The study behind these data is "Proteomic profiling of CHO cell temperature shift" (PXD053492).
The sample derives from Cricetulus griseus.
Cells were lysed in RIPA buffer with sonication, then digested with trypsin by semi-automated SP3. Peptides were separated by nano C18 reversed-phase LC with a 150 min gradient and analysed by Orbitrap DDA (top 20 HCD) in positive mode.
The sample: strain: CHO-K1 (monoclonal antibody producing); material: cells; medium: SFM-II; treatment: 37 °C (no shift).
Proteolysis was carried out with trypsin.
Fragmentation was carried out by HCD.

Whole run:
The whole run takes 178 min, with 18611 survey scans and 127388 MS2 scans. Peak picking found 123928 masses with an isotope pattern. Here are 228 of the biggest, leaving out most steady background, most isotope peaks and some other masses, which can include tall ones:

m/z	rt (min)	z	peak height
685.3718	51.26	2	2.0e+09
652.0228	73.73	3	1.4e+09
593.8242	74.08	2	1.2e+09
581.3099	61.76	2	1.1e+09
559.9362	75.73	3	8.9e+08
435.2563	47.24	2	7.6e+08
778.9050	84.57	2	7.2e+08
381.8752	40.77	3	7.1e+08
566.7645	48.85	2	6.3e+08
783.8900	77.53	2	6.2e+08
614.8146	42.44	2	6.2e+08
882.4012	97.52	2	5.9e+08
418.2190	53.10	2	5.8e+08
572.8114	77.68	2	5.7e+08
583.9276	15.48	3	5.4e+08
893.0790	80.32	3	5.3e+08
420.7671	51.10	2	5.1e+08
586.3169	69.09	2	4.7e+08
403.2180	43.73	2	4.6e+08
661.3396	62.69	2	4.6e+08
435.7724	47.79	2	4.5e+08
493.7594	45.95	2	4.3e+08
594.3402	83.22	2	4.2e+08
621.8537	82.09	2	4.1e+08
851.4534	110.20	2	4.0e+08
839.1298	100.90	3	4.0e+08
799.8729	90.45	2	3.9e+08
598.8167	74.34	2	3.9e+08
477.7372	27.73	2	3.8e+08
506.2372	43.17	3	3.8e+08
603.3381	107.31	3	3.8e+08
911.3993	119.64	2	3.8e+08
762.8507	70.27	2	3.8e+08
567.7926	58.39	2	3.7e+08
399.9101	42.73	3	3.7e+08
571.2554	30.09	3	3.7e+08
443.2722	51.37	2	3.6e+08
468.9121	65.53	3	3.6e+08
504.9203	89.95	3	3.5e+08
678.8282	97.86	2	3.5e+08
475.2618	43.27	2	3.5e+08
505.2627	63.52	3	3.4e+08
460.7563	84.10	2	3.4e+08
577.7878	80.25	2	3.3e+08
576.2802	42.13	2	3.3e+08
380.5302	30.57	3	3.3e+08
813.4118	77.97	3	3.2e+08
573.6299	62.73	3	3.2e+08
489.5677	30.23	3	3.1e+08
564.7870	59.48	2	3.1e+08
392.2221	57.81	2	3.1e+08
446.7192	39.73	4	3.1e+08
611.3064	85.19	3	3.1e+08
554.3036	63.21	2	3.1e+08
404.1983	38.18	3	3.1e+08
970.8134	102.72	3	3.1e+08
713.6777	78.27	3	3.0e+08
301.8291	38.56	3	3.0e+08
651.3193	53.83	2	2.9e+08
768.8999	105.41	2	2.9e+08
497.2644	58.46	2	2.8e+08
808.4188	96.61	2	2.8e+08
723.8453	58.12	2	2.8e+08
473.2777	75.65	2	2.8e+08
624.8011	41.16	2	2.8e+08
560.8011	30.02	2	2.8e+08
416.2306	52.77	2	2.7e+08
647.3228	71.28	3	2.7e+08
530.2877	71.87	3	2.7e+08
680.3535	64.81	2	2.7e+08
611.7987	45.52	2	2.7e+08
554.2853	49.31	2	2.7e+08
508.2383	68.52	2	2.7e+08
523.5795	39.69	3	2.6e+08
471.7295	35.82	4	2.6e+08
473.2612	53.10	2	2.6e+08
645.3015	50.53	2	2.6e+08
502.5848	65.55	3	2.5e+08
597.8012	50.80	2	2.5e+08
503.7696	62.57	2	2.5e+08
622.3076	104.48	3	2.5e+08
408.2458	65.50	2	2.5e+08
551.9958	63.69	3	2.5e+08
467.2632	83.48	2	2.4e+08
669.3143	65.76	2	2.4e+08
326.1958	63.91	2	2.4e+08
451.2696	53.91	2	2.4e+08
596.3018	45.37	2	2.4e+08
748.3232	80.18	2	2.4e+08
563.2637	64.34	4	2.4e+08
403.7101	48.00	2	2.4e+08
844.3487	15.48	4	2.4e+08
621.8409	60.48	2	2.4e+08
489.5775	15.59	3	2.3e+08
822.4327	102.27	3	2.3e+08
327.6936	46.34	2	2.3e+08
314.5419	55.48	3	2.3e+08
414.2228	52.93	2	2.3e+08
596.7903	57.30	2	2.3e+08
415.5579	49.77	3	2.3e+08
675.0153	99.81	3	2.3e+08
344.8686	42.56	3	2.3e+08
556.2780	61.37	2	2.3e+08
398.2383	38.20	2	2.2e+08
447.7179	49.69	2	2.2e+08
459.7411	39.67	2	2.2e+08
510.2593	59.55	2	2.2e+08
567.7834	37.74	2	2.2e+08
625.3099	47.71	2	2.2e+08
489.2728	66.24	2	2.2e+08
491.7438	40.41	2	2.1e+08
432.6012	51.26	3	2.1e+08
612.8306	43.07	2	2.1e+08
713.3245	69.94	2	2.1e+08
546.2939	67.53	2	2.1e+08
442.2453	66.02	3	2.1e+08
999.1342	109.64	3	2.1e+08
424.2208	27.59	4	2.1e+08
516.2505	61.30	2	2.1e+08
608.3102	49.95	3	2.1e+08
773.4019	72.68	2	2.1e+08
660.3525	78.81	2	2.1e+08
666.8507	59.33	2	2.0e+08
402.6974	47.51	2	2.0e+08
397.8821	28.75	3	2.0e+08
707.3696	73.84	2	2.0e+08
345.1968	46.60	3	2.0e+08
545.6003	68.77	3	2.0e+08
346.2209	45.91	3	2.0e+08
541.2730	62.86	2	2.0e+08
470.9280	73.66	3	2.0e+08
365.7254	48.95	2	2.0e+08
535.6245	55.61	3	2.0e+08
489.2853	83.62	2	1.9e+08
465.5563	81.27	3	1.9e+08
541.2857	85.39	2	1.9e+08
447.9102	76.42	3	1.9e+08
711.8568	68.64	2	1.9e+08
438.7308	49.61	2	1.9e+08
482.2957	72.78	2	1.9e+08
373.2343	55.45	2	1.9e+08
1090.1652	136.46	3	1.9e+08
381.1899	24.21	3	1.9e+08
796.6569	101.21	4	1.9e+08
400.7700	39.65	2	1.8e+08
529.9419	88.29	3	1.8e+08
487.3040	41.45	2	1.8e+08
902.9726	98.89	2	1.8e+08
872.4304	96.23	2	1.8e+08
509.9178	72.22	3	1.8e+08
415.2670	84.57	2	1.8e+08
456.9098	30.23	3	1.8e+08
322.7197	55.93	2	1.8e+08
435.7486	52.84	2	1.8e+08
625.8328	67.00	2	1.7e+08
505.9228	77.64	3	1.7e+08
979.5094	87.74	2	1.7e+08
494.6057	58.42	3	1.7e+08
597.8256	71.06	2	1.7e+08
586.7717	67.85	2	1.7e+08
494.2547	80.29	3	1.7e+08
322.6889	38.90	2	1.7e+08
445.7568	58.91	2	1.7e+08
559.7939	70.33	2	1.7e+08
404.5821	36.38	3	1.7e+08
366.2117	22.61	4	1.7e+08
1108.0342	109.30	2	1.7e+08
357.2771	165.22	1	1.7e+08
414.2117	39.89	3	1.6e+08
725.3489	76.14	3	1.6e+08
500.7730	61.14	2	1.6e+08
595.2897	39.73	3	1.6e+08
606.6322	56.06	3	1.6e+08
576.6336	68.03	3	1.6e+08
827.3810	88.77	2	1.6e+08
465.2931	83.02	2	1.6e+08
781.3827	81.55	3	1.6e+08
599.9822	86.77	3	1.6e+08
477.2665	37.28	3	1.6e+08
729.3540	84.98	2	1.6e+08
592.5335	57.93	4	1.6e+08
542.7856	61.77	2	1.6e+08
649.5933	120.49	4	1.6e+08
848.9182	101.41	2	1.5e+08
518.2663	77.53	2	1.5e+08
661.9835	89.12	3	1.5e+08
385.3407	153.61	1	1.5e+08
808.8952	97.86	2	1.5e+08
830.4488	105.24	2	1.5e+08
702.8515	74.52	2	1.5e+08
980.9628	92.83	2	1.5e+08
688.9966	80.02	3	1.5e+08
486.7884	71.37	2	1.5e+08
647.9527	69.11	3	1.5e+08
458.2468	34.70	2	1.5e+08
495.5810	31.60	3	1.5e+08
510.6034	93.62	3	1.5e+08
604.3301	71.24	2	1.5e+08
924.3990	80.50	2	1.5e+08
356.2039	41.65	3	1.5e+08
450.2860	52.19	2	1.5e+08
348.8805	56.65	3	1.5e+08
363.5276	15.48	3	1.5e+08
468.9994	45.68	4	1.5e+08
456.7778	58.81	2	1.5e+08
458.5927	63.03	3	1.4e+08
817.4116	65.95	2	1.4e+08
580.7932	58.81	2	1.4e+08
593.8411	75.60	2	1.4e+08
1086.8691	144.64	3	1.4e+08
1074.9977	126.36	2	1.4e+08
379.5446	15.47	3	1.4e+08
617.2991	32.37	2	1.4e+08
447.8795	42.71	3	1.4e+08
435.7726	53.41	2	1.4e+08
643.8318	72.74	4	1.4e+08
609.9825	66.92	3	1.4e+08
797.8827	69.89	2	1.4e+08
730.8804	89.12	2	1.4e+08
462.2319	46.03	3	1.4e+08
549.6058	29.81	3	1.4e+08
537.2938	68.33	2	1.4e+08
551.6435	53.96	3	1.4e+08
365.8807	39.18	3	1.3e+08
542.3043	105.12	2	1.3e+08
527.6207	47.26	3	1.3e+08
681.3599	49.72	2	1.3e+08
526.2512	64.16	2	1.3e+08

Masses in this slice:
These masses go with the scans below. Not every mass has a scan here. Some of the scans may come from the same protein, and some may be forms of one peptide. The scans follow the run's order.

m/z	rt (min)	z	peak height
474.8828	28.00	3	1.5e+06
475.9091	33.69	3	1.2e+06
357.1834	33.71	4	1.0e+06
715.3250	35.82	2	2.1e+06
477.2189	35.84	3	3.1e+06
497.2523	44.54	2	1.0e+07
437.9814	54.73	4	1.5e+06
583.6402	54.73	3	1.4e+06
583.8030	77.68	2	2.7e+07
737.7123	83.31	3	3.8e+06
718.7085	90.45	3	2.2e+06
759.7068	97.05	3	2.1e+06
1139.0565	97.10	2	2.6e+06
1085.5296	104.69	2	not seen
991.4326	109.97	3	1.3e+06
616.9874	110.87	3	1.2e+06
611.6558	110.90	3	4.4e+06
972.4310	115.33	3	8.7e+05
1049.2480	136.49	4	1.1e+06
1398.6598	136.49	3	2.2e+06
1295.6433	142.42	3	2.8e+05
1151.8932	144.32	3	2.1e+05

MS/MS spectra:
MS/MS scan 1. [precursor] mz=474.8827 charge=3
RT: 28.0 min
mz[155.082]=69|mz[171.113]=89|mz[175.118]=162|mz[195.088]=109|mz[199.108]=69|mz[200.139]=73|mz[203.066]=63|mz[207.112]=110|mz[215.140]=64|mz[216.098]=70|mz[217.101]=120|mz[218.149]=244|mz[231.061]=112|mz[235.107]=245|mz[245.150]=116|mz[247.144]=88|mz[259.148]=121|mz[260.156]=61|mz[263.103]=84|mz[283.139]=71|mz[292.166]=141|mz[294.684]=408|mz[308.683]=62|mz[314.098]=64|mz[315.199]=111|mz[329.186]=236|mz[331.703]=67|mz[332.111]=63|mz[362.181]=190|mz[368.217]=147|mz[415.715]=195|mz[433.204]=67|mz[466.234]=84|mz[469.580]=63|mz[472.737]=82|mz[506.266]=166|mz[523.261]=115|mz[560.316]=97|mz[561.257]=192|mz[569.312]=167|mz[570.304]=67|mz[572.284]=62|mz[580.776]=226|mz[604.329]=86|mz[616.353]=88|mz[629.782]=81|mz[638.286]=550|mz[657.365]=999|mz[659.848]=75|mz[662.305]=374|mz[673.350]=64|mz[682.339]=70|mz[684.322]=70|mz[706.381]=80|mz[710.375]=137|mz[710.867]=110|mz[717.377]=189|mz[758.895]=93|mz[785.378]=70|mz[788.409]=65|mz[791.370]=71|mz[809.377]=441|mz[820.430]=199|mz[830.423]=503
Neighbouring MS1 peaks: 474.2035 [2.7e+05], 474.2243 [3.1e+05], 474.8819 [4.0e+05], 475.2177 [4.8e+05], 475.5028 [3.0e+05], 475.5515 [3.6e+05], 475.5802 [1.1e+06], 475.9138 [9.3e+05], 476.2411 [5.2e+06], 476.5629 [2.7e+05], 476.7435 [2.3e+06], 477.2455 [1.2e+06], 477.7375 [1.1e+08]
Possible sequences:
* FDDTNPEKEEAK (very high, 99%)
Source protein: Glutamine--tRNA ligase (H671_4g13282, A0A061I7C5)
Peak assignments: 200.139 = y2-H2O | 218.149 = y2 | 235.107 = a2 | 263.103 = b2 | 314.098 = int(DDT-H2O) | 332.111 = int(DDT) | 415.715 = y7 2+ | 472.737 = y8 2+ | 523.261 = y9 2+ | 580.776 = y10 2+ | 604.329 = y5 | 638.286 = y11 2+ | 684.322 = int(PEKEEA) | 830.423 = y7
Likely co-fragmented peptide: HKGPPVFTQEER/3 at m/z 475.58, with 175.118 = y1 | 433.204 = y3 | 561.257 = y4 | 616.353 = b6 | 662.305 = y5 | 809.377 = y6

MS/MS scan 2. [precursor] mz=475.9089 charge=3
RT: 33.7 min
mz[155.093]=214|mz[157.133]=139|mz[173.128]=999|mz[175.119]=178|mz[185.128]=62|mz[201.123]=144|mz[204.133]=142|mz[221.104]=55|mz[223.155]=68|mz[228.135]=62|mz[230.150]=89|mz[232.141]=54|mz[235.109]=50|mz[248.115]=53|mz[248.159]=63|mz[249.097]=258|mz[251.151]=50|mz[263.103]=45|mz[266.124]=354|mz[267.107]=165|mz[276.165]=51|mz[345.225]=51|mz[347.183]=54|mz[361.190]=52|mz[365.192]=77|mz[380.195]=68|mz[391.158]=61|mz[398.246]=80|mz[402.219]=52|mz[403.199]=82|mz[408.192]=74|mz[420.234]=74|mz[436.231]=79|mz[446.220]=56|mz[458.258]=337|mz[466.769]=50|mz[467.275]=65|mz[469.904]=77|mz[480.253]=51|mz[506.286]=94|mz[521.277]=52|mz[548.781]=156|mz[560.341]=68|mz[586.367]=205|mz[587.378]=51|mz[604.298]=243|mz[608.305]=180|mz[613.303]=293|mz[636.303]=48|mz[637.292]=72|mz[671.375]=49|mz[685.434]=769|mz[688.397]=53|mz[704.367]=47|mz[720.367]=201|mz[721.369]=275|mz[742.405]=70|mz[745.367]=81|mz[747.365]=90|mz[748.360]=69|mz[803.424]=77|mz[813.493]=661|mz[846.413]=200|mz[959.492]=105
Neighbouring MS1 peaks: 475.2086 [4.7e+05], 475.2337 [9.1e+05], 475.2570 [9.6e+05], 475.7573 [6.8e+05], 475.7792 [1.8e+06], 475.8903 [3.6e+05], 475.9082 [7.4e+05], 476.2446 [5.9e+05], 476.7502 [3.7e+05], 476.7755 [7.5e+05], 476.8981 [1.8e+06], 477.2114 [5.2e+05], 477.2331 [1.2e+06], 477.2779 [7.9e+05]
Possible sequences:
* SIEHITHSLC(cam)TK (very high, 99%)
Source protein: Glutamine--tRNA ligase (H671_4g13282, A0A061I7C5)
Peak assignments: 173.128 = a2 | 201.123 = b2 | 230.150 = y2-H2O | 248.159 = y2 | 380.195 = int(IEH) | 391.158 = y3-NH3 | 408.192 = y3 | 469.904 = prec-H2O 3+ | 480.253 = y8 2+ | 521.277 = y4 | 548.781 = y9 2+ | 604.298 = y10-H2O 2+ | 608.305 = y5 | 613.303 = y10 2+ | 745.367 = y6 | 846.413 = y7 | 959.492 = y8

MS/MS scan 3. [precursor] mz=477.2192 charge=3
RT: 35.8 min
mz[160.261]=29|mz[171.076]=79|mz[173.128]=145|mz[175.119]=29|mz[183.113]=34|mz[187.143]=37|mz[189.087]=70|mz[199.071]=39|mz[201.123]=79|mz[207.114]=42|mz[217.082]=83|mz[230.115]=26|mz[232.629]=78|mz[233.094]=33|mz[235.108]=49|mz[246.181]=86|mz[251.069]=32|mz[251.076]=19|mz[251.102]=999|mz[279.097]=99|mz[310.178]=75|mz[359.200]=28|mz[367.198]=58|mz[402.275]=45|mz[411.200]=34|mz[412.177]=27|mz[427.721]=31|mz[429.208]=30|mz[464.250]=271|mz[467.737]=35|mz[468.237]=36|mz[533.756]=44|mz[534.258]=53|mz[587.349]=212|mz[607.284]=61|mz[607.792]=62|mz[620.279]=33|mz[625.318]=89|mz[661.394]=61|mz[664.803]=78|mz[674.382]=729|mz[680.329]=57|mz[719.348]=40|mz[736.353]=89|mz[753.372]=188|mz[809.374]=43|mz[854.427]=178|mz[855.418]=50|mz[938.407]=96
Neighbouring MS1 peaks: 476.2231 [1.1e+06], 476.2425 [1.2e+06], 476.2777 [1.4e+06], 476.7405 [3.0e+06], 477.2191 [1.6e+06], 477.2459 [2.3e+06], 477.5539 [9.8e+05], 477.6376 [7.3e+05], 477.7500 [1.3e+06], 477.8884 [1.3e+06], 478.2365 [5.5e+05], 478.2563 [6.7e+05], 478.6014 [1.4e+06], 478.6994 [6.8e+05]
Possible sequences:
* TDFKEESEPGYK (very high, 99%)
Source protein: Glutamine--tRNA ligase (H671_4g13282, A0A061I7C5)
Peak assignments: 189.087 = a2 | 199.071 = b2-H2O | 217.082 = b2 | 232.629 = y4 2+ | 310.178 = y2 | 367.198 = y3 | 464.250 = y4 | 533.756 = y9 2+ | 534.258 = int(FKEE) | 607.284 = y10 2+ | 664.803 = y11 2+ | 680.329 = y6 | 809.374 = y7 | 938.407 = y8

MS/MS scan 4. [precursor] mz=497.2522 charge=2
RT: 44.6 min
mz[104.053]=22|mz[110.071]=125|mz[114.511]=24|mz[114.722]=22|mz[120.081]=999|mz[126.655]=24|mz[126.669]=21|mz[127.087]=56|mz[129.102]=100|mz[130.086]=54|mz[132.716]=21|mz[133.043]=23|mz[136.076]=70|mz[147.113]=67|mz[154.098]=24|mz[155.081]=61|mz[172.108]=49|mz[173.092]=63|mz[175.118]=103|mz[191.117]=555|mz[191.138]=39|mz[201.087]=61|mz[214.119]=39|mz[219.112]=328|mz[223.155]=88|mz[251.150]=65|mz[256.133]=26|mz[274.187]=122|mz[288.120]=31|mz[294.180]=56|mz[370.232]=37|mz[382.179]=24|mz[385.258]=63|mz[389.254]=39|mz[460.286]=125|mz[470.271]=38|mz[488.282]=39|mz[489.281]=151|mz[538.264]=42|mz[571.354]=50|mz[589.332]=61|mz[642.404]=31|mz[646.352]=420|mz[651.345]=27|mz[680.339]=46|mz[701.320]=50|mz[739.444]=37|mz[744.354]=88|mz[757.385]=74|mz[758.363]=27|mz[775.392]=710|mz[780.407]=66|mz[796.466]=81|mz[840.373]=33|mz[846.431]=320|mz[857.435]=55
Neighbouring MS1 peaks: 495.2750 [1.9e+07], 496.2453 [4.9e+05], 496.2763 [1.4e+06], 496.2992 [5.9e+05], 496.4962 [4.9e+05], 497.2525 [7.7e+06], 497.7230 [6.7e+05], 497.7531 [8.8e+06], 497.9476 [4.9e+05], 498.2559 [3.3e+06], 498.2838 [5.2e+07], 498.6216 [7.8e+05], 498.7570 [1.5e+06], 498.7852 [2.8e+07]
Possible sequences:
* FAEGEATLR (very high, 99%)
Source protein: Glutamine--tRNA ligase (H671_4g13282, A0A061I7C5)
Peak assignments: 120.081 = Imm-F | 155.081 = int(AT-H2O) | 173.092 = int(AT) | 175.118 = y1 | 191.117 = a2 | 201.087 = int(AE) | 219.112 = b2 | 389.254 = y3 | 460.286 = y4 | 589.332 = y5 | 646.352 = y6 | 757.385 = y7-H2O | 758.363 = y7-NH3 | 775.392 = y7 | 846.431 = y8
Likely co-fragmented peptide: HLTDAYFK/2 at m/z 497.75, with 147.113 = y1 | 251.150 = b2 | 294.180 = y2 | 538.264 = b5 | 701.320 = b6 | 744.354 = y6 | 857.435 = y7

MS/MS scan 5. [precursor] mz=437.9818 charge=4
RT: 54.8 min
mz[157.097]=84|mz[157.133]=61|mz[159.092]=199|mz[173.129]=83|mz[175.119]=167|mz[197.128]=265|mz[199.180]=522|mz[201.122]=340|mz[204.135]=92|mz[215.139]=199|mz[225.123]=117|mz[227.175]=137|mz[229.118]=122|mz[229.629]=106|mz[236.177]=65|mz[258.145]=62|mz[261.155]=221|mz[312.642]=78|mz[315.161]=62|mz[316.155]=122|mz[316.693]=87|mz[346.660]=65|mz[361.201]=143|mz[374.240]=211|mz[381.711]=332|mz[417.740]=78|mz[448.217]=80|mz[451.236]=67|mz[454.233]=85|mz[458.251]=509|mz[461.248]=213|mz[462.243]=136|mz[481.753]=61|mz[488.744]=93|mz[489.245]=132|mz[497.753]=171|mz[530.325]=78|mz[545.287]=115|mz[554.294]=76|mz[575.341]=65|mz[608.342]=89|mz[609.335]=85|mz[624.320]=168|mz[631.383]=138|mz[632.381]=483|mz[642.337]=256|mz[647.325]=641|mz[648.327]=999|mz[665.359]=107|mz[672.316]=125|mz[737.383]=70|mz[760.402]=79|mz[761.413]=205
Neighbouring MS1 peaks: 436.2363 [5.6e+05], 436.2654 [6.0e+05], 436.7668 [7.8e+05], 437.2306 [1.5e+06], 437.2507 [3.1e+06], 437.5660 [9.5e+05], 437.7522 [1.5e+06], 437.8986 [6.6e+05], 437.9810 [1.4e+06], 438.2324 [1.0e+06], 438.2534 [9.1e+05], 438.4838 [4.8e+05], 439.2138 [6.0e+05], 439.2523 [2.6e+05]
Possible sequences:
* VEELKGHNSLPSPWR (very high, 99%)
Source protein: Glutamine--tRNA ligase (H671_4g13282, A0A061I7C5)
Peak assignments: 159.092 = Imm-W | 175.119 = y1 | 201.122 = a2 | 229.118 = b2 | 229.629 = y3 2+ | 361.201 = y2 | 454.233 = b8 2+ | 458.251 = y3 | 488.744 = b9-H2O 2+ | 489.245 = b9-NH3 2+ | 497.753 = b9 2+ | 545.287 = y4 | 554.294 = b10 2+ | 624.320 = y5-H2O | 642.337 = y5
Likely co-fragmented peptide: MKEIAEAYLGGK/3 at m/z 437.23, with 204.135 = y2 | 261.155 = y3 | 374.240 = y4 | 608.342 = y6 | 737.383 = y7

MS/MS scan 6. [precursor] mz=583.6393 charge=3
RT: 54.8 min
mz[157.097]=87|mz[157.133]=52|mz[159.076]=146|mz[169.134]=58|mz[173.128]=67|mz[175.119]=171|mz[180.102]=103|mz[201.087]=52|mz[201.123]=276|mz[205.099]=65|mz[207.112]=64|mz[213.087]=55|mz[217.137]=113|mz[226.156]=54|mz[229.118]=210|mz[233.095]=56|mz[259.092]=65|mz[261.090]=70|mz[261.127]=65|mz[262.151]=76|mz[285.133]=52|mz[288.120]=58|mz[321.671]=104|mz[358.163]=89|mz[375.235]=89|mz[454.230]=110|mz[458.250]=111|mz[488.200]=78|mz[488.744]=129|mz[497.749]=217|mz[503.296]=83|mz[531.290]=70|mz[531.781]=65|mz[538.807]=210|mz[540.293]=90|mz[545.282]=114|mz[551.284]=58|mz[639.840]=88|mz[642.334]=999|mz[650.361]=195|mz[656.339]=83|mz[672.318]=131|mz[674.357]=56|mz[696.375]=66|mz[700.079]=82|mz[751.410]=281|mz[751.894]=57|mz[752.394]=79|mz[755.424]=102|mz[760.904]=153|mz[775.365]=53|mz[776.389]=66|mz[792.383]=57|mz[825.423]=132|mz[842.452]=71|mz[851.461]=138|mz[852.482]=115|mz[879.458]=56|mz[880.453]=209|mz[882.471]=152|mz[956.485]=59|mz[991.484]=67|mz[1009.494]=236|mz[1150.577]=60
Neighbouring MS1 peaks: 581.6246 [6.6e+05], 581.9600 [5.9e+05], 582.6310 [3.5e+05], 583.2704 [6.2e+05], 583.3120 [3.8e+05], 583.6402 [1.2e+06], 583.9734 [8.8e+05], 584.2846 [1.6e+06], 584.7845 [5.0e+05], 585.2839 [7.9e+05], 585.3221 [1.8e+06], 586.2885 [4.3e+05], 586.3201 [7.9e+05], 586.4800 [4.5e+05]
Same neutral mass as scan 5, at another charge and at about the same time. Shared peaks include that scan's b2, b8 2+, b9 2+, y1, y3, y4 and y5.
Possible sequences:
* VEELKGHNSLPSPWR (very high, 99%)
Source protein: Glutamine--tRNA ligase (H671_4g13282, A0A061I7C5)
Peak assignments: 175.119 = y1 | 201.123 = a2 | 229.118 = b2 | 259.092 = int(EE) | 321.671 = y5 2+ | 358.163 = b3 | 454.230 = b8 2+ | 458.250 = y3 | 488.744 = b9-H2O 2+ | 497.749 = b9 2+ | 545.282 = y4 | 639.840 = y11 2+ | 642.334 = y5 | 696.375 = y12 2+ | 751.894 = y13-H2O 2+ | 752.394 = y13-NH3 2+ | 755.424 = y6 | 760.904 = y13 2+ | 776.389 = b7-NH3 | 825.423 = y14 2+ | 842.452 = y7 | 956.485 = y8 | 1150.577 = y10

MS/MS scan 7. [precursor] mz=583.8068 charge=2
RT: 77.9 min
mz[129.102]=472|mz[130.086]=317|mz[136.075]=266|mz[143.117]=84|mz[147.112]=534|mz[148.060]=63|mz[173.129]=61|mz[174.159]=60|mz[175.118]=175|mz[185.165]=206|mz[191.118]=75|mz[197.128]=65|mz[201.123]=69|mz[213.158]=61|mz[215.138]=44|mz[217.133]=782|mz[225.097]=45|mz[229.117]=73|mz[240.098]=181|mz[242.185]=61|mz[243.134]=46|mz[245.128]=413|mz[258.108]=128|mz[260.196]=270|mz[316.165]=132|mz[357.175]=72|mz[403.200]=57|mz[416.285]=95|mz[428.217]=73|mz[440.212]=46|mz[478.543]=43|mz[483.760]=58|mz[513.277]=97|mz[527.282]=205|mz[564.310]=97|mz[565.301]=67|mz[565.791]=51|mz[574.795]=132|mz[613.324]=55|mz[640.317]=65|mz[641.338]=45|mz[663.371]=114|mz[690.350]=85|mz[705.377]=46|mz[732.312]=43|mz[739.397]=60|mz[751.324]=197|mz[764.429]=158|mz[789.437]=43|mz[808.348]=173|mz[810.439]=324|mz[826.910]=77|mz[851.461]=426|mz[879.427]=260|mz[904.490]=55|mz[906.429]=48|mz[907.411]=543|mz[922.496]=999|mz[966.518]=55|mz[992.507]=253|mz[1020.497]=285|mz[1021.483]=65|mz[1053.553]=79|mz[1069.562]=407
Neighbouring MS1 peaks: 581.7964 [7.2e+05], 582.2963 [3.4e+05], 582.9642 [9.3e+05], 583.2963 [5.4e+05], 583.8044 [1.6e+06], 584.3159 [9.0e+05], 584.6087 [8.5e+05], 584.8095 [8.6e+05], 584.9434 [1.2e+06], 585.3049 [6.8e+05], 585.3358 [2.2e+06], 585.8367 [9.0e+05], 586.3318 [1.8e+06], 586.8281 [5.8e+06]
Possible sequences:
* PFASTVFIER (high, 90%)
Source protein: Glutamine--tRNA ligase (H671_4g13282, A0A061I7C5)
Peak assignments: 175.118 = y1 | 217.133 = a2 | 245.128 = b2 | 316.165 = b3 | 403.200 = b4 | 564.310 = y4 | 764.429 = y6 | 851.461 = y7 | 904.490 = y8-H2O | 922.496 = y8 | 992.507 = b9 | 1069.562 = y9

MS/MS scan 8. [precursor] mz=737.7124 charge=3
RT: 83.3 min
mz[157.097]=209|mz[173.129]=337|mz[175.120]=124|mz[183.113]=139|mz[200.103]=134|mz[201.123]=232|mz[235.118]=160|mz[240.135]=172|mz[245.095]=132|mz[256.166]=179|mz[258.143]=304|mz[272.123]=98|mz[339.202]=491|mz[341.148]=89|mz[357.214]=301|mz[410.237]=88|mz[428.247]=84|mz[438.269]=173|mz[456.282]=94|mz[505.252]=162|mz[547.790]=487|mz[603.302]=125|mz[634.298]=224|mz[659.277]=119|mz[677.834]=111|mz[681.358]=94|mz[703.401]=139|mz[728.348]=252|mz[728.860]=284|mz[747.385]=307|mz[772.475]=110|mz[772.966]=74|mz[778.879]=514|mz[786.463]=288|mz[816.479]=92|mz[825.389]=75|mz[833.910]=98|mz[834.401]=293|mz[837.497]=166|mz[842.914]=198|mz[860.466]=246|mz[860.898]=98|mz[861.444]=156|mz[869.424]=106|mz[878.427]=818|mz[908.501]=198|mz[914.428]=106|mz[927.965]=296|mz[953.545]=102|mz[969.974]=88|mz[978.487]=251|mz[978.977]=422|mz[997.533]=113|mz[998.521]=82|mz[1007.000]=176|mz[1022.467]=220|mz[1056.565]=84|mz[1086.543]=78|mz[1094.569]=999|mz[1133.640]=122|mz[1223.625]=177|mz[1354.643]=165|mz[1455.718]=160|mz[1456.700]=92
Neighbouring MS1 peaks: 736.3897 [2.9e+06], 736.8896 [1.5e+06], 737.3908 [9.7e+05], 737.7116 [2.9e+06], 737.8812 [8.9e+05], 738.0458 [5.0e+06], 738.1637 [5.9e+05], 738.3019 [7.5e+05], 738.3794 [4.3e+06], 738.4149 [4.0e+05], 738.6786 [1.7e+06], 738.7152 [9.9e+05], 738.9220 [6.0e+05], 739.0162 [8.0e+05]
Possible sequences:
* VGVTVAQTTMEPHLLEAC(cam)VR (very high, 99%)
Source protein: Glutamine--tRNA ligase (H671_4g13282, A0A061I7C5)
Peak assignments: 157.097 = b2 | 173.129 = int(VT-CO) | 175.120 = y1 | 183.113 = int(VT-H2O) | 200.103 = int(AQ) | 201.123 = int(VT) | 235.118 = int(PH) | 240.135 = int(GVT-H2O) | 256.166 = b3 | 258.143 = int(GVT) | 339.202 = b4-H2O | 357.214 = b4 | 438.269 = b5-H2O | 456.282 = b5 | 505.252 = y4 | 547.790 = y9 2+ | 603.302 = y10-H2O 2+ | 634.298 = y5 | 677.834 = y11 2+ | 728.348 = y12 2+ | 747.385 = y6 | 778.879 = y13 2+ | 833.910 = y14-H2O 2+ | 834.401 = y14-NH3 2+ | 842.914 = y14 2+ | 860.466 = y7 | 869.424 = y15-H2O 2+ | 878.427 = y15 2+ | 927.965 = y16 2+ | 969.974 = y17-NH3 2+ | 978.487 = y17 2+ | 997.533 = y8 | 1094.569 = y9 | 1223.625 = y10 | 1354.643 = y11 | 1455.718 = y12

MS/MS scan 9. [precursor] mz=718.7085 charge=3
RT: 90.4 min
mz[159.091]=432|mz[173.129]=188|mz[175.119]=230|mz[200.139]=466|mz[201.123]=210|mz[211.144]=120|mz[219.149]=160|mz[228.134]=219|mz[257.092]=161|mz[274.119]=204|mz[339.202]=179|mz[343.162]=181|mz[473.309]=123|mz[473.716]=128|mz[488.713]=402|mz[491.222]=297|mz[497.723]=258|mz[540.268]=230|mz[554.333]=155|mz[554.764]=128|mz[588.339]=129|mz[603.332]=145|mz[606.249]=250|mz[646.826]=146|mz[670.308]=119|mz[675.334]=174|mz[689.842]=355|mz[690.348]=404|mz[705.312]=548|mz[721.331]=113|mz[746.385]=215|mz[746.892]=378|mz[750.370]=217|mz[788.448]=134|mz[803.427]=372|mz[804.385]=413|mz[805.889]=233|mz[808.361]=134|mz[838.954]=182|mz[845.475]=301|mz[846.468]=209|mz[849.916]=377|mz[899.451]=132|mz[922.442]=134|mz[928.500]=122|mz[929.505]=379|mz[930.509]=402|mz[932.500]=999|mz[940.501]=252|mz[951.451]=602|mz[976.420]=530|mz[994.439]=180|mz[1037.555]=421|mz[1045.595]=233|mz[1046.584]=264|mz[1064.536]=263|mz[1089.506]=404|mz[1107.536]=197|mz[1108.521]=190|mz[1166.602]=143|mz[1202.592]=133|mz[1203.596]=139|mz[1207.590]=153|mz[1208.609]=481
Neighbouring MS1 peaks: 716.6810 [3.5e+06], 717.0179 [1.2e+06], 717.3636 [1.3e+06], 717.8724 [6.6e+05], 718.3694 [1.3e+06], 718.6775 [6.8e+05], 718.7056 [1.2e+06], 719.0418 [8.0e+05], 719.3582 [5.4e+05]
Relative to scan 8, the neutral mass is about 57.01 Da lighter. Shared peaks include that scan's y1. Moved by the same mass, divided by the ion's charge: that scan's y8 to 940.501, y9 to 1037.555, y10 to 1166.602, y13 2+ to 750.370, y15 2+ to 849.916.
Possible sequences:
* VGVTVAQTTMEPHLLEACVR (high, 90%)
Source protein: Glutamine--tRNA ligase (H671_4g13282, A0A061I7C5)
Peak assignments: 175.119 = y1 | 339.202 = b4-H2O | 750.370 = y13 2+ | 805.889 = y14-NH3 2+ | 849.916 = y15 2+ | 899.451 = y16 2+ | 940.501 = y8 | 1037.555 = y9 | 1166.602 = y10

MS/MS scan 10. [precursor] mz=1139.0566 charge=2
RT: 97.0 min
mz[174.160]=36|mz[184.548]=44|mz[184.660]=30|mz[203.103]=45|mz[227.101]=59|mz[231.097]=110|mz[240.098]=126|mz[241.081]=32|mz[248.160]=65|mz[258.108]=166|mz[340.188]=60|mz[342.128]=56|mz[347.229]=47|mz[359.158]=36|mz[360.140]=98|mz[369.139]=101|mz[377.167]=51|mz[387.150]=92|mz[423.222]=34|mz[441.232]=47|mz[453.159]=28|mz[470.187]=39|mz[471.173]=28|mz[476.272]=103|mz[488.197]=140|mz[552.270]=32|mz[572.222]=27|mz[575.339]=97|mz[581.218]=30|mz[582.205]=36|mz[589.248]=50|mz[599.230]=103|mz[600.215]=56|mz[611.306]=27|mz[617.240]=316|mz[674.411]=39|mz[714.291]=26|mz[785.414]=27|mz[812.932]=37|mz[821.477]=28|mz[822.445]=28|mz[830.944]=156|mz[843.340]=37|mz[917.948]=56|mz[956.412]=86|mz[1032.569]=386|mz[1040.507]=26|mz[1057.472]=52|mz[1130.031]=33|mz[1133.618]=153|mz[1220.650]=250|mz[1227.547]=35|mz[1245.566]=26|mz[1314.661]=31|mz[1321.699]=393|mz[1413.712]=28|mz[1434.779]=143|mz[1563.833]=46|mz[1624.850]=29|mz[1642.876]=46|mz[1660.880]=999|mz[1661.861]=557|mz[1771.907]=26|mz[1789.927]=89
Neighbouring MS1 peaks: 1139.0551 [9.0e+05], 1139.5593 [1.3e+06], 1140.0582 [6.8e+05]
Possible sequences:
* TEEQEPELTSTPNFVVEVTK (very high, 99%)
Source protein: Complement component 1 Q subcomponent-binding protein, mitochondrial (C1qbp, A0A3L7GNH2)
Peak assignments: 203.103 = a2 | 227.101 = int(EP) | 231.097 = b2 | 240.098 = int(EQ-H2O) | 248.160 = y2 | 258.108 = int(EQ) | 340.188 = int(PEL) | 342.128 = b3-H2O | 347.229 = y3 | 360.140 = b3 | 369.139 = int(EEQ-H2O) | 387.150 = int(EEQ) | 441.232 = int(PELT) | 470.187 = b4-H2O | 471.173 = b4-NH3 | 476.272 = y4 | 488.197 = b4 | 575.339 = y5 | 589.248 = a5 | 599.230 = b5-H2O | 600.215 = b5-NH3 | 617.240 = b5 | 674.411 = y6 | 714.291 = b6 | 821.477 = y7 | 830.944 = y15 2+ | 843.340 = b7 | 956.412 = b8 | 1032.569 = y9 | 1057.472 = b9 | 1133.618 = y10 | 1220.650 = y11 | 1227.547 = b11-H2O | 1321.699 = y12 | 1434.779 = y13 | 1563.833 = y14 | 1642.876 = y15-H2O | 1660.880 = y15 | 1771.907 = y16-H2O | 1789.927 = y16

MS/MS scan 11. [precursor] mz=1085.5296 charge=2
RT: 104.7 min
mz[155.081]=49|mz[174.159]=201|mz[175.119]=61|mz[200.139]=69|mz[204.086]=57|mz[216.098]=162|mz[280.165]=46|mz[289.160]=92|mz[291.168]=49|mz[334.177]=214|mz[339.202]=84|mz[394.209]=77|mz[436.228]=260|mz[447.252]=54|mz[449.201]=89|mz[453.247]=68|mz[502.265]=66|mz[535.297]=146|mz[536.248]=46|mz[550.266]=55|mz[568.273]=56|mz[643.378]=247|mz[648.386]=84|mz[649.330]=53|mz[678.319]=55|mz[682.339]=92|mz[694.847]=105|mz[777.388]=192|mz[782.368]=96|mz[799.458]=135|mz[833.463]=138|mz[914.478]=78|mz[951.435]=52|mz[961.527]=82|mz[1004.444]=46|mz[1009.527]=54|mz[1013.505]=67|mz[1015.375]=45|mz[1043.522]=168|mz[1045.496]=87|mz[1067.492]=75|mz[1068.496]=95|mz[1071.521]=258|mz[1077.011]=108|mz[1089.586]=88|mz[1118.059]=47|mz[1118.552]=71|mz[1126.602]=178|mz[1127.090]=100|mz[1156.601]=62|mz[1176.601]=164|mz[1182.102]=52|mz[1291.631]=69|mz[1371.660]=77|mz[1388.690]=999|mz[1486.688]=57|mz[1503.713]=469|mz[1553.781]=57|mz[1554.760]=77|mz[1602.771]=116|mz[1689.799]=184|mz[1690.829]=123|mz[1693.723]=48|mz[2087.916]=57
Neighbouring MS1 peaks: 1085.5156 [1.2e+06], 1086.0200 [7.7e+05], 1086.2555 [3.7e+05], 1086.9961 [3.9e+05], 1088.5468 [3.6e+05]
Possible sequences:
* LGYFSVDPDSQQGQLVFNR (very high, 99%)
Source protein: Glutamine--tRNA ligase (H671_4g13282, A0A061I7C5)
Peak assignments: 175.119 = y1 | 216.098 = int(SQ) | 289.160 = y2 | 334.177 = b3 | 436.228 = y3 | 449.201 = int(FSVD) | 535.297 = y4 | 550.266 = b5-H2O | 568.273 = b5 | 648.386 = y5 | 649.330 = b6-H2O | 694.847 = y12 2+ | 782.368 = b7 | 833.463 = y7 | 961.527 = y8 | 1077.011 = prec-NH3 2+ | 1089.586 = y9 | 1176.601 = y10 | 1291.631 = y11 | 1371.660 = y12-NH3 | 1388.690 = y12 | 1486.688 = y13-NH3 | 1503.713 = y13 | 1602.771 = y14 | 1689.799 = y15

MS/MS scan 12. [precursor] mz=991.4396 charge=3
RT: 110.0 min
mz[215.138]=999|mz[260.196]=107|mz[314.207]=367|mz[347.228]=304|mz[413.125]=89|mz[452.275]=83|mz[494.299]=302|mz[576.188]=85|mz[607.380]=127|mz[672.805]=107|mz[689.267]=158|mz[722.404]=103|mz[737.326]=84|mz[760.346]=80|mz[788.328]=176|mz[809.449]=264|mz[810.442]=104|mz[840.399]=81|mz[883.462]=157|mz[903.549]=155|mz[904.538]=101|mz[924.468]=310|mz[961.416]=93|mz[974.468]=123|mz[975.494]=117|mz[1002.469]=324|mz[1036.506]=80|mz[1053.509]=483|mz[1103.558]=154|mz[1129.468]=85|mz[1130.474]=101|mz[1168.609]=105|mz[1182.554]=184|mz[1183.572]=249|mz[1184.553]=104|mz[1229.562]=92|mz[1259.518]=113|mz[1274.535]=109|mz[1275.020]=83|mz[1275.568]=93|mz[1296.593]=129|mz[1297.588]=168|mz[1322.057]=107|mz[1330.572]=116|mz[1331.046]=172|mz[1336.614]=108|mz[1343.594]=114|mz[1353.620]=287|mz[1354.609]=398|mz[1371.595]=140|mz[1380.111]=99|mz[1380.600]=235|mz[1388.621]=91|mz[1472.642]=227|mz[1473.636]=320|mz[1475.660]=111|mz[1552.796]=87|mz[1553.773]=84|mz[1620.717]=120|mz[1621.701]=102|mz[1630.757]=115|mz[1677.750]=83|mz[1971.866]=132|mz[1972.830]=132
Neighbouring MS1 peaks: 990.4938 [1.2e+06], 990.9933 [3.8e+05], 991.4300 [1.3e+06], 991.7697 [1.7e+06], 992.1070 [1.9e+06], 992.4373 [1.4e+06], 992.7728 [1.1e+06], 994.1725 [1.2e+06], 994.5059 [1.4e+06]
Possible sequences:
* TLVLDC(cam)HYPEDEFGNEEDSDIFSIK (very high, 99%)
Source protein: Complement component 1 Q subcomponent-binding protein, mitochondrial (C1qbp, A0A3L7GNH2)
Peak assignments: 215.138 = b2 | 260.196 = y2 | 314.207 = b3 | 347.228 = y3 | 413.125 = int(DC(cam)H) | 494.299 = y4 | 576.188 = int(DC(cam)HY) | 607.380 = y5 | 722.404 = y6 | 809.449 = y7 | 924.468 = y8 | 1002.469 = b8 | 1053.509 = y9 | 1182.554 = y10 | 1296.593 = y11 | 1297.588 = y11 isotope | 1343.594 = b11 | 1353.620 = y12 | 1472.642 = b12 | 1473.636 = b12 isotope

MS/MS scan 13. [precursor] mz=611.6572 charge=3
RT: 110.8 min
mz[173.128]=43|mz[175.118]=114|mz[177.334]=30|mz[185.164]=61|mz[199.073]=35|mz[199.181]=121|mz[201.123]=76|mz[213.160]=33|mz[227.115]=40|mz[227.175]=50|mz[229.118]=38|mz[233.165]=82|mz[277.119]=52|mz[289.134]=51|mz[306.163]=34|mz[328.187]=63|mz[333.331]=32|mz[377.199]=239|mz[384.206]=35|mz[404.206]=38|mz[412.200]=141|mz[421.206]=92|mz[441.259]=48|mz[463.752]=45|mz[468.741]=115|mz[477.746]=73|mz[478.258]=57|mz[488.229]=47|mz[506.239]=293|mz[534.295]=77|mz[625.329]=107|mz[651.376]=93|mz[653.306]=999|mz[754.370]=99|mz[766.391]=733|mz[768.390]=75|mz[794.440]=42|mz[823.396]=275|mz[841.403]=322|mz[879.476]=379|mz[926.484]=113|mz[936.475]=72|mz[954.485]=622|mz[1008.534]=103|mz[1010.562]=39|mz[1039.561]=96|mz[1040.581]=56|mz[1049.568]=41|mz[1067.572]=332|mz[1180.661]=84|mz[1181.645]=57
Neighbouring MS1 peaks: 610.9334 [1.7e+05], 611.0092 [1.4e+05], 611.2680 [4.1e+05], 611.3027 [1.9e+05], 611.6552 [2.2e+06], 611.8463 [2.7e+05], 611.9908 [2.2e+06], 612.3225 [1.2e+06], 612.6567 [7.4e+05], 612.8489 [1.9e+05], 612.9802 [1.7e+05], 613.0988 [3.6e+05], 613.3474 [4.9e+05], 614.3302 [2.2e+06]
Possible sequences:
* ERPIEESLLLFEAMR (very high, 99%)
Source protein: Glutamine--tRNA ligase (H671_4g13282, A0A061I7C5)
Peak assignments: 173.128 = int(SL-CO) | 175.118 = y1 | 199.181 = int(LL-CO) | 201.123 = int(SL) | 227.175 = int(LL) | 277.119 = int(FE) | 289.134 = y2-NH3 | 306.163 = y2 | 377.199 = y3 | 412.200 = b7-H2O 2+ | 421.206 = b7 2+ | 468.741 = b8-H2O 2+ | 477.746 = b8 2+ | 488.229 = y4-H2O | 506.239 = y4 | 534.295 = b9 2+ | 625.329 = b5 | 653.306 = y5 | 754.370 = b6 | 766.391 = y6 | 823.396 = b7-H2O | 841.403 = b7 | 879.476 = y7 | 936.475 = b8-H2O | 954.485 = b8 | 1049.568 = b9-H2O | 1067.572 = b9 | 1180.661 = b10

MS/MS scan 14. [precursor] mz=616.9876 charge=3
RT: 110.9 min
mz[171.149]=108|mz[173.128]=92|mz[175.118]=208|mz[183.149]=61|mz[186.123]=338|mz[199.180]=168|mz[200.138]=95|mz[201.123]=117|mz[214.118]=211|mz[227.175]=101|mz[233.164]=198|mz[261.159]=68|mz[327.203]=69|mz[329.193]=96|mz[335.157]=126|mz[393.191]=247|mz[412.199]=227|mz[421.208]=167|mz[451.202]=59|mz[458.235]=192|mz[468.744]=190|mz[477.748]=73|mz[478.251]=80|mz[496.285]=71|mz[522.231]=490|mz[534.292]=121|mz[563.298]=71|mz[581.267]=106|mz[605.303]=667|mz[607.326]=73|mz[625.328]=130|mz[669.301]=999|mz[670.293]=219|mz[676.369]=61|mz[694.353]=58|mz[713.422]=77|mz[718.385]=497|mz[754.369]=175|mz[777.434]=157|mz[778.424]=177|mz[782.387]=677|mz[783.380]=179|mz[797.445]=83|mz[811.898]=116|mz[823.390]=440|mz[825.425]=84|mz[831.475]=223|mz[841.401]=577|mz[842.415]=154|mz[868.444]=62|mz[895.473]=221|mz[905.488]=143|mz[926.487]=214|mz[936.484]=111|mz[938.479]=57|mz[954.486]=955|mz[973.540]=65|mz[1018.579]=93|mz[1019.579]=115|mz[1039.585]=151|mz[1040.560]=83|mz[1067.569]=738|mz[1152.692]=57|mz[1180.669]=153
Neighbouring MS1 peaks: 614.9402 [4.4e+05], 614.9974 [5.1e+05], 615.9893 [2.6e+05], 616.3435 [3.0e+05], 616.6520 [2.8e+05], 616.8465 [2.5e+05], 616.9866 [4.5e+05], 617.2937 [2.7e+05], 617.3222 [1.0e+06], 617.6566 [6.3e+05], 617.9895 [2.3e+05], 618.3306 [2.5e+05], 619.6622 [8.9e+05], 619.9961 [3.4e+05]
Compared with scan 13, the neutral mass is about 15.99 Da heavier. The peaks in common include that scan's b7, b7 2+, b8, b8 2+, b9, b9 2+, b10 and y1. Moved by the same mass: that scan's y3 to 393.191, y4 to 522.231, y5 to 669.301, y6 to 782.387, y7 to 895.473.
Possible sequences:
* ERPIEESLLLFEAM(ox)R (very high, 99%)
Source protein: Glutamine--tRNA ligase (H671_4g13282, A0A061I7C5)
Peak assignments: 173.128 = int(SL-CO) | 175.118 = y1 | 199.180 = int(LL-CO) | 201.123 = int(SL) | 227.175 = int(LL) | 233.164 = int(LF-CO) | 261.159 = int(LF) | 329.193 = y3-CH4SO | 335.157 = y5 2+ | 393.191 = y3 | 412.199 = b7-H2O 2+ | 421.208 = b7 2+ | 458.235 = y4-CH4SO | 468.744 = b8-H2O 2+ | 477.748 = b8 2+ | 478.251 = b8 2+ isotope | 496.285 = b4 | 522.231 = y4 | 534.292 = b9 2+ | 605.303 = y5-CH4SO | 607.326 = b5-H2O | 625.328 = b5 | 669.301 = y5 | 718.385 = y6-CH4SO | 754.369 = b6 | 782.387 = y6 | 823.390 = b7-H2O | 831.475 = y7-CH4SO | 841.401 = b7 | 895.473 = y7 | 926.487 = a8 | 936.484 = b8-H2O | 954.486 = b8 | 1067.569 = b9 | 1180.669 = b10

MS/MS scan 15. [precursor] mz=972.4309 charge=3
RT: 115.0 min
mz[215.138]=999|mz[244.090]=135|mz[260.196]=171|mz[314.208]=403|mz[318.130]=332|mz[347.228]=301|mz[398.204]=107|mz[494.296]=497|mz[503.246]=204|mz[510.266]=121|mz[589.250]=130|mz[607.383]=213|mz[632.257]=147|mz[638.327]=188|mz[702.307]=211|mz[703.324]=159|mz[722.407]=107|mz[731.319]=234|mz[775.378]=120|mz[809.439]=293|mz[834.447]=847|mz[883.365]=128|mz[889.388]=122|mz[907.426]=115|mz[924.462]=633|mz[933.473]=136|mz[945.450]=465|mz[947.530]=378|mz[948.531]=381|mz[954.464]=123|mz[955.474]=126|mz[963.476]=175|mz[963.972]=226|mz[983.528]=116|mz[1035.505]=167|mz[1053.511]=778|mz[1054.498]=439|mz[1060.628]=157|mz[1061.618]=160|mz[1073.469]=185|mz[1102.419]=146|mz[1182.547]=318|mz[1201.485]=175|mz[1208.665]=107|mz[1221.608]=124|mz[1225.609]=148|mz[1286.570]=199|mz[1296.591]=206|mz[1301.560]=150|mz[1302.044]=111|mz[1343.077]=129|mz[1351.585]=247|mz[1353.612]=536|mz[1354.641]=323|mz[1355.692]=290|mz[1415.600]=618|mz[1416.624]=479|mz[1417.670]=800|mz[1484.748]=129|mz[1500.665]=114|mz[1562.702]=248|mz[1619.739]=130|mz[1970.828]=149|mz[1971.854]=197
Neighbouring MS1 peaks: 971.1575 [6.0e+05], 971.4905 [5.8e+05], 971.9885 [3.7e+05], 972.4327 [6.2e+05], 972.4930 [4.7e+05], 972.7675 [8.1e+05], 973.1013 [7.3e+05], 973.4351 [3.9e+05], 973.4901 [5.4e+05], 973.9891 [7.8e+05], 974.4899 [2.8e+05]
Relative to scan 12, this peptide measures about 57.03 Da lighter. Shared peaks include that scan's y5, y6, y7, y8, y9, y10, y11 and y12. Moved by the same mass: that scan's b8 to 945.450, b11 to 1286.570, b12 to 1415.600.
Possible sequences:
* TLVLDCHYPEDEFGNEEDSDIFSIK (very high, 99%)
Source protein: Complement component 1 Q subcomponent-binding protein, mitochondrial (C1qbp, A0A3L7GNH2)
Peak assignments: 215.138 = b2 | 244.090 = int(NE) | 260.196 = y2 | 314.208 = b3 | 347.228 = y3 | 494.296 = y4 | 607.383 = y5 | 722.407 = y6 | 809.439 = y7 | 907.426 = y8-NH3 | 924.462 = y8 | 945.450 = b8 | 1035.505 = y9-H2O | 1053.511 = y9 | 1182.547 = y10 | 1286.570 = b11 | 1296.591 = y11 | 1301.560 = y22 2+ | 1353.612 = y12 | 1415.600 = b12 | 1500.665 = y13 | 1562.702 = b13 | 1970.828 = y17

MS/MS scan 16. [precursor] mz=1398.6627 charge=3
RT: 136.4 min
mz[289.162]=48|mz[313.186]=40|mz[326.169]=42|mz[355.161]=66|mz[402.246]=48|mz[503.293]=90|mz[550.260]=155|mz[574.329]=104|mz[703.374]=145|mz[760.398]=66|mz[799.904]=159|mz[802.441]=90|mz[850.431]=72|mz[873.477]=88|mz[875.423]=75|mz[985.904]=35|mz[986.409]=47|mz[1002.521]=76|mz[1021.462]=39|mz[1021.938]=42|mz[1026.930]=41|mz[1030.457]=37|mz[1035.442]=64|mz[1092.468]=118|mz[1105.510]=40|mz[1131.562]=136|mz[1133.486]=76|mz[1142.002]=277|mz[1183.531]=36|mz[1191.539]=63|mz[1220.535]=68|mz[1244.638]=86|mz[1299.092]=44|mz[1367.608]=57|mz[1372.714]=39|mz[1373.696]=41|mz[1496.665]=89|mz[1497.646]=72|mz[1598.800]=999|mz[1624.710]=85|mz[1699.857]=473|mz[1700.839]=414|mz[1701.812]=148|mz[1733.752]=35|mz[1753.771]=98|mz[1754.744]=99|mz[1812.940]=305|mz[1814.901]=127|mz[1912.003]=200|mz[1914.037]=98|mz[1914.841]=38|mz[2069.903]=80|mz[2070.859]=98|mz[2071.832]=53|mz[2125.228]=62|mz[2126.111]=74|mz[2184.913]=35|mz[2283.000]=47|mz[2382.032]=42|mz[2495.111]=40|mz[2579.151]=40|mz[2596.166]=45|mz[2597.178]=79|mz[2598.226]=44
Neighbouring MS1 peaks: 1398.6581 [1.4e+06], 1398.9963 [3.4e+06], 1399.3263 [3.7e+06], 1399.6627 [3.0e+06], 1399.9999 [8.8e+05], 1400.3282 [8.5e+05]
Possible sequences:
* SHPLDPIDTEDFEQEC(cam)GVNVVLTPEQIEEAVEATINR (very high, 99%)
Source protein: Glutamine--tRNA ligase (H671_4g13282, A0A061I7C5)
Peak assignments: 289.162 = y2 | 313.186 = int(VNV) | 326.169 = int(PLD) | 355.161 = int(PEQ) | 402.246 = y3 | 503.293 = y4 | 550.260 = b5 | 574.329 = y5 | 703.374 = y6 | 760.398 = b7 | 799.904 = y14 2+ | 802.441 = y7 | 850.431 = y15 2+ | 873.477 = y8 | 875.423 = b8 | 985.904 = b17 2+ | 986.409 = b17 2+ isotope | 1002.521 = y9 | 1026.930 = b18-NH3 2+ | 1035.442 = b18 2+ | 1092.468 = b19 2+ | 1105.510 = b10 | 1131.562 = y10 | 1133.486 = b20-NH3 2+ | 1142.002 = b20 2+ | 1191.539 = b21 2+ | 1220.535 = b11 | 1244.638 = y11 | 1367.608 = b12 | 1372.714 = y12 | 1496.665 = b13 | 1598.800 = y14 | 1624.710 = b14 | 1699.857 = y15 | 1753.771 = b15 | 1812.940 = y16 | 1912.003 = y17 | 2069.903 = b18 | 2283.000 = b20 | 2382.032 = b21 | 2495.111 = b22 | 2579.151 = b23-NH3 | 2596.166 = b23 | 2597.178 = b23 isotope

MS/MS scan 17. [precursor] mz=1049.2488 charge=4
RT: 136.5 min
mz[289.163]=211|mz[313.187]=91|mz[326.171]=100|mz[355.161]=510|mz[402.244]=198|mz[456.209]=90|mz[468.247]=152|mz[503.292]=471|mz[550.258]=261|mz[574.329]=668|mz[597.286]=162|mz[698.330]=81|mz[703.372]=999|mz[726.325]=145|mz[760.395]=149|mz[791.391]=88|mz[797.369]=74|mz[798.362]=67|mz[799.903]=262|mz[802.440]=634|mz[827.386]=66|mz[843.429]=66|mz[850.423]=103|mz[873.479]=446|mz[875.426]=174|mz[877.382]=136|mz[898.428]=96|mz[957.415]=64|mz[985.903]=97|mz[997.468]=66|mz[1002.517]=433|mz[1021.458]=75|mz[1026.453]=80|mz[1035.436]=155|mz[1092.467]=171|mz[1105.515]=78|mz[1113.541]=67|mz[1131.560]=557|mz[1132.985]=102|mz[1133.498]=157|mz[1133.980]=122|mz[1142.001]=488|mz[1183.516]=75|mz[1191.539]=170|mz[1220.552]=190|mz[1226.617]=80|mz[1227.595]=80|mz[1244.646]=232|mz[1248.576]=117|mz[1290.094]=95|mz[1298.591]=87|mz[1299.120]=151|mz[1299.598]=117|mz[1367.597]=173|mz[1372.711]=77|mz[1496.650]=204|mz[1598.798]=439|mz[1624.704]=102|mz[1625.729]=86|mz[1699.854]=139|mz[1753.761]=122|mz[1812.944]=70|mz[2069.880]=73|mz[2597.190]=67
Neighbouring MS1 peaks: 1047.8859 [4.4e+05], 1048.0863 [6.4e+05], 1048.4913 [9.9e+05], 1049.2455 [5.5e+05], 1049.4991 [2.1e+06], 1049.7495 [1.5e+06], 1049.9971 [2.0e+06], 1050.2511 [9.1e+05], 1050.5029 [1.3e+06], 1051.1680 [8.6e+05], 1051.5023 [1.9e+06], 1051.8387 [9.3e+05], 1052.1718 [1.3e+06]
The same neutral mass as scan 16, in a different charge state and at about the same time. Shared peaks include scan 16's y10, y11, y12, y14, y14 2+, y15, y15 2+ and y16.
Possible sequences:
* SHPLDPIDTEDFEQEC(cam)GVNVVLTPEQIEEAVEATINR (very high, 99%)
Source protein: Glutamine--tRNA ligase (H671_4g13282, A0A061I7C5)
Peak assignments: 289.163 = y2 | 313.187 = int(VNV) | 326.171 = int(PLD) | 355.161 = int(PEQ) | 402.244 = y3 | 456.209 = int(TPEQ) | 468.247 = int(PEQI) | 503.292 = y4 | 550.258 = b5 | 574.329 = y5 | 597.286 = int(PEQIE) | 703.372 = y6 | 726.325 = int(PEQIEE) | 760.395 = b7 | 791.391 = y14-NH3 2+ | 799.903 = y14 2+ | 802.440 = y7 | 850.423 = y15 2+ | 873.479 = y8 | 875.426 = b8 | 877.382 = b15 2+ | 985.903 = b17 2+ | 1002.517 = y9 | 1026.453 = b18-H2O 2+ | 1035.436 = b18 2+ | 1092.467 = b19 2+ | 1105.515 = b10 | 1113.541 = y10-H2O | 1131.560 = y10 | 1132.985 = b20-H2O 2+ | 1133.498 = b20-NH3 2+ | 1142.001 = b20 2+ | 1191.539 = b21 2+ | 1220.552 = b11 | 1226.617 = y11-H2O | 1244.646 = y11 | 1290.094 = b23-NH3 2+ | 1298.591 = b23 2+ | 1367.597 = b12 | 1372.711 = y12 | 1496.650 = b13 | 1598.798 = y14 | 1624.704 = b14 | 1699.854 = y15 | 1753.761 = b15 | 1812.944 = y16 | 2069.880 = b18

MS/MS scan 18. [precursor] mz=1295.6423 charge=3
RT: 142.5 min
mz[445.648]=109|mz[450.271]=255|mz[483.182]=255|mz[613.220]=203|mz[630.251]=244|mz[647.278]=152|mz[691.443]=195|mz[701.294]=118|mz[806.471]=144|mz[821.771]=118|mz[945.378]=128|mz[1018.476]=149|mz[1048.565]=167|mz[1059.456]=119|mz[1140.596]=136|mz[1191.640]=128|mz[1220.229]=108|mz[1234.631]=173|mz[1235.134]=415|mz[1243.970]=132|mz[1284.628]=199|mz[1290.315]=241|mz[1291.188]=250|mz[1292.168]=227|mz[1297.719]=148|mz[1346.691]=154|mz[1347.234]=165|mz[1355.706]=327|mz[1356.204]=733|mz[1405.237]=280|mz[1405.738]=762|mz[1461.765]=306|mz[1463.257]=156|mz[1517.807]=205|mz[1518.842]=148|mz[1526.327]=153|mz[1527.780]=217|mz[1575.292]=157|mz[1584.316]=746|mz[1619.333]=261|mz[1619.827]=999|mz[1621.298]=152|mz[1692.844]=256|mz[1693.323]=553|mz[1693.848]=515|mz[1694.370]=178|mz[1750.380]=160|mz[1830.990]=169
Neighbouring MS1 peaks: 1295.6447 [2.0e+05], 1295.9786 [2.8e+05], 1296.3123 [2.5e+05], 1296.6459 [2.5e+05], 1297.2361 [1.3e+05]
Possible sequences:
* GVDNNFADELVELSTALEHQEYITFLEDLKGFVK picked at isotope +1 (high, 85%)
* something else (very low, 15%)
Source protein: Complement component 1 Q subcomponent-binding protein, mitochondrial (C1qbp, A0A3L7GNH2)
Peak assignments: 450.271 = y4 | 483.182 = b5-NH3 | 630.251 = b6-NH3 | 647.278 = b6 | 691.443 = y6 | 701.294 = b7-NH3 | 806.471 = y7 | 1140.596 = y19 2+ | 1234.631 = y21 2+ | 1235.134 = y21 2+ isotope | 1291.188 = y22 2+ | 1346.691 = y23-H2O 2+ | 1355.706 = y23 2+ | 1356.204 = y23 2+ isotope | 1405.237 = y24 2+ | 1405.738 = y24 2+ isotope | 1461.765 = y25 2+ | 1517.807 = y26-NH3 2+ | 1526.327 = y26 2+ | 1575.292 = y27-NH3 2+ | 1619.333 = y28 2+ | 1619.827 = y28 2+ isotope | 1692.844 = y29 2+

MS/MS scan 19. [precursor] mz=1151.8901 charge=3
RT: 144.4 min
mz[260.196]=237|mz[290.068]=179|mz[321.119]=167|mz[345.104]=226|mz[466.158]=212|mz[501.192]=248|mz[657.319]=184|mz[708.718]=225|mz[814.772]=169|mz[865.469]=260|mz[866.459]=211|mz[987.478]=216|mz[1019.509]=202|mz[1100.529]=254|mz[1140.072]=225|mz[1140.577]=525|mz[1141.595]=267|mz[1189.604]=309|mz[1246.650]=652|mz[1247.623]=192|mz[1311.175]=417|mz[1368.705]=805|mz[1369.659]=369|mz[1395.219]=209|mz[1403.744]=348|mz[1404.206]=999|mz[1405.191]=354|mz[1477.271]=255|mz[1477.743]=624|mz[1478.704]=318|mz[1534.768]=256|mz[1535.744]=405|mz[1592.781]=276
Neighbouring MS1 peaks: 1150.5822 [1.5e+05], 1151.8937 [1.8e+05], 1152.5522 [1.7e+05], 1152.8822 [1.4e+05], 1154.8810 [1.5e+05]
Possible sequences:
* GVDNNFADELVELSTALEHQ(deam)EYITFLEDLK (moderate, 70%)
* something else (very low, 30%)
Source protein: Complement component 1 Q subcomponent-binding protein, mitochondrial (C1qbp, A0A3L7GNH2), if the peptide is right
Peak assignments: 260.196 = y2 | 865.469 = y7 | 1019.509 = y17 2+ | 1140.577 = y19 2+ | 1246.650 = y21 2+ | 1311.175 = y22 2+ | 1404.206 = y24 2+ | 1477.743 = y25 2+ | 1534.768 = y26 2+

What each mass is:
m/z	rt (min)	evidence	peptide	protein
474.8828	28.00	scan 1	FDDTNPEKEEAK	Glutamine--tRNA ligase (A0A061I7C5)
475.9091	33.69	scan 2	SIEHITHSLC(cam)TK	Glutamine--tRNA ligase (A0A061I7C5)
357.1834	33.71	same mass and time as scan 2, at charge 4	SIEHITHSLC(cam)TK	Glutamine--tRNA ligase (A0A061I7C5)
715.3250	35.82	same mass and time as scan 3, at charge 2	TDFKEESEPGYK	Glutamine--tRNA ligase (A0A061I7C5)
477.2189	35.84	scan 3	TDFKEESEPGYK	Glutamine--tRNA ligase (A0A061I7C5)
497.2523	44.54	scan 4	FAEGEATLR	Glutamine--tRNA ligase (A0A061I7C5)
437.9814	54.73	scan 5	VEELKGHNSLPSPWR	Glutamine--tRNA ligase (A0A061I7C5)
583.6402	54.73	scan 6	VEELKGHNSLPSPWR	Glutamine--tRNA ligase (A0A061I7C5)
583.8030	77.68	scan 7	PFASTVFIER	Glutamine--tRNA ligase (A0A061I7C5)
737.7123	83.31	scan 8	VGVTVAQTTMEPHLLEAC(cam)VR	Glutamine--tRNA ligase (A0A061I7C5)
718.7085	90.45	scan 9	VGVTVAQTTMEPHLLEACVR	Glutamine--tRNA ligase (A0A061I7C5)
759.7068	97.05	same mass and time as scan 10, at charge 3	TEEQEPELTSTPNFVVEVTK	C1qbp
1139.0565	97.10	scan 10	TEEQEPELTSTPNFVVEVTK	C1qbp
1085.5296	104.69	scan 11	LGYFSVDPDSQQGQLVFNR	Glutamine--tRNA ligase (A0A061I7C5)
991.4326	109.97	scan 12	TLVLDC(cam)HYPEDEFGNEEDSDIFSIK	C1qbp
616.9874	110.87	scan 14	ERPIEESLLLFEAM(ox)R	Glutamine--tRNA ligase (A0A061I7C5)
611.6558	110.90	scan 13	ERPIEESLLLFEAMR	Glutamine--tRNA ligase (A0A061I7C5)
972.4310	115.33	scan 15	TLVLDCHYPEDEFGNEEDSDIFSIK	C1qbp
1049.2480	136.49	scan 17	SHPLDPIDTEDFEQEC(cam)GVNVVLTPEQIEEAVEATINR	Glutamine--tRNA ligase (A0A061I7C5)
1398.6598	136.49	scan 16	SHPLDPIDTEDFEQEC(cam)GVNVVLTPEQIEEAVEATINR	Glutamine--tRNA ligase (A0A061I7C5)
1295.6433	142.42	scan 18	GVDNNFADELVELSTALEHQEYITFLEDLKGFVK picked at isotope +1	C1qbp
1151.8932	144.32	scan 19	GVDNNFADELVELSTALEHQ(deam)EYITFLEDLK (uncertain)	C1qbp, if the peptide is right

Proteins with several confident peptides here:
- Scans 1, 2, 3, 4, 5, 6, 7, 8, 9, 11, 13, 14, 16 and 17: 10 peptides of Glutamine--tRNA ligase (H671_4g13282, A0A061I7C5). These scans cover residues 115-151, 321-332, 395-424, 428-436, 480-491, 572-591, 640-661 and 779-797 of its 808 residues.
- Scans 10, 12, 15 and 18: 3 peptides of Complement component 1 Q subcomponent-binding protein, mitochondrial (C1qbp, A0A3L7GNH2). These scans cover residues 154-173, 179-203 and 243-276 of its 278 residues. Scan 19 may belong here too.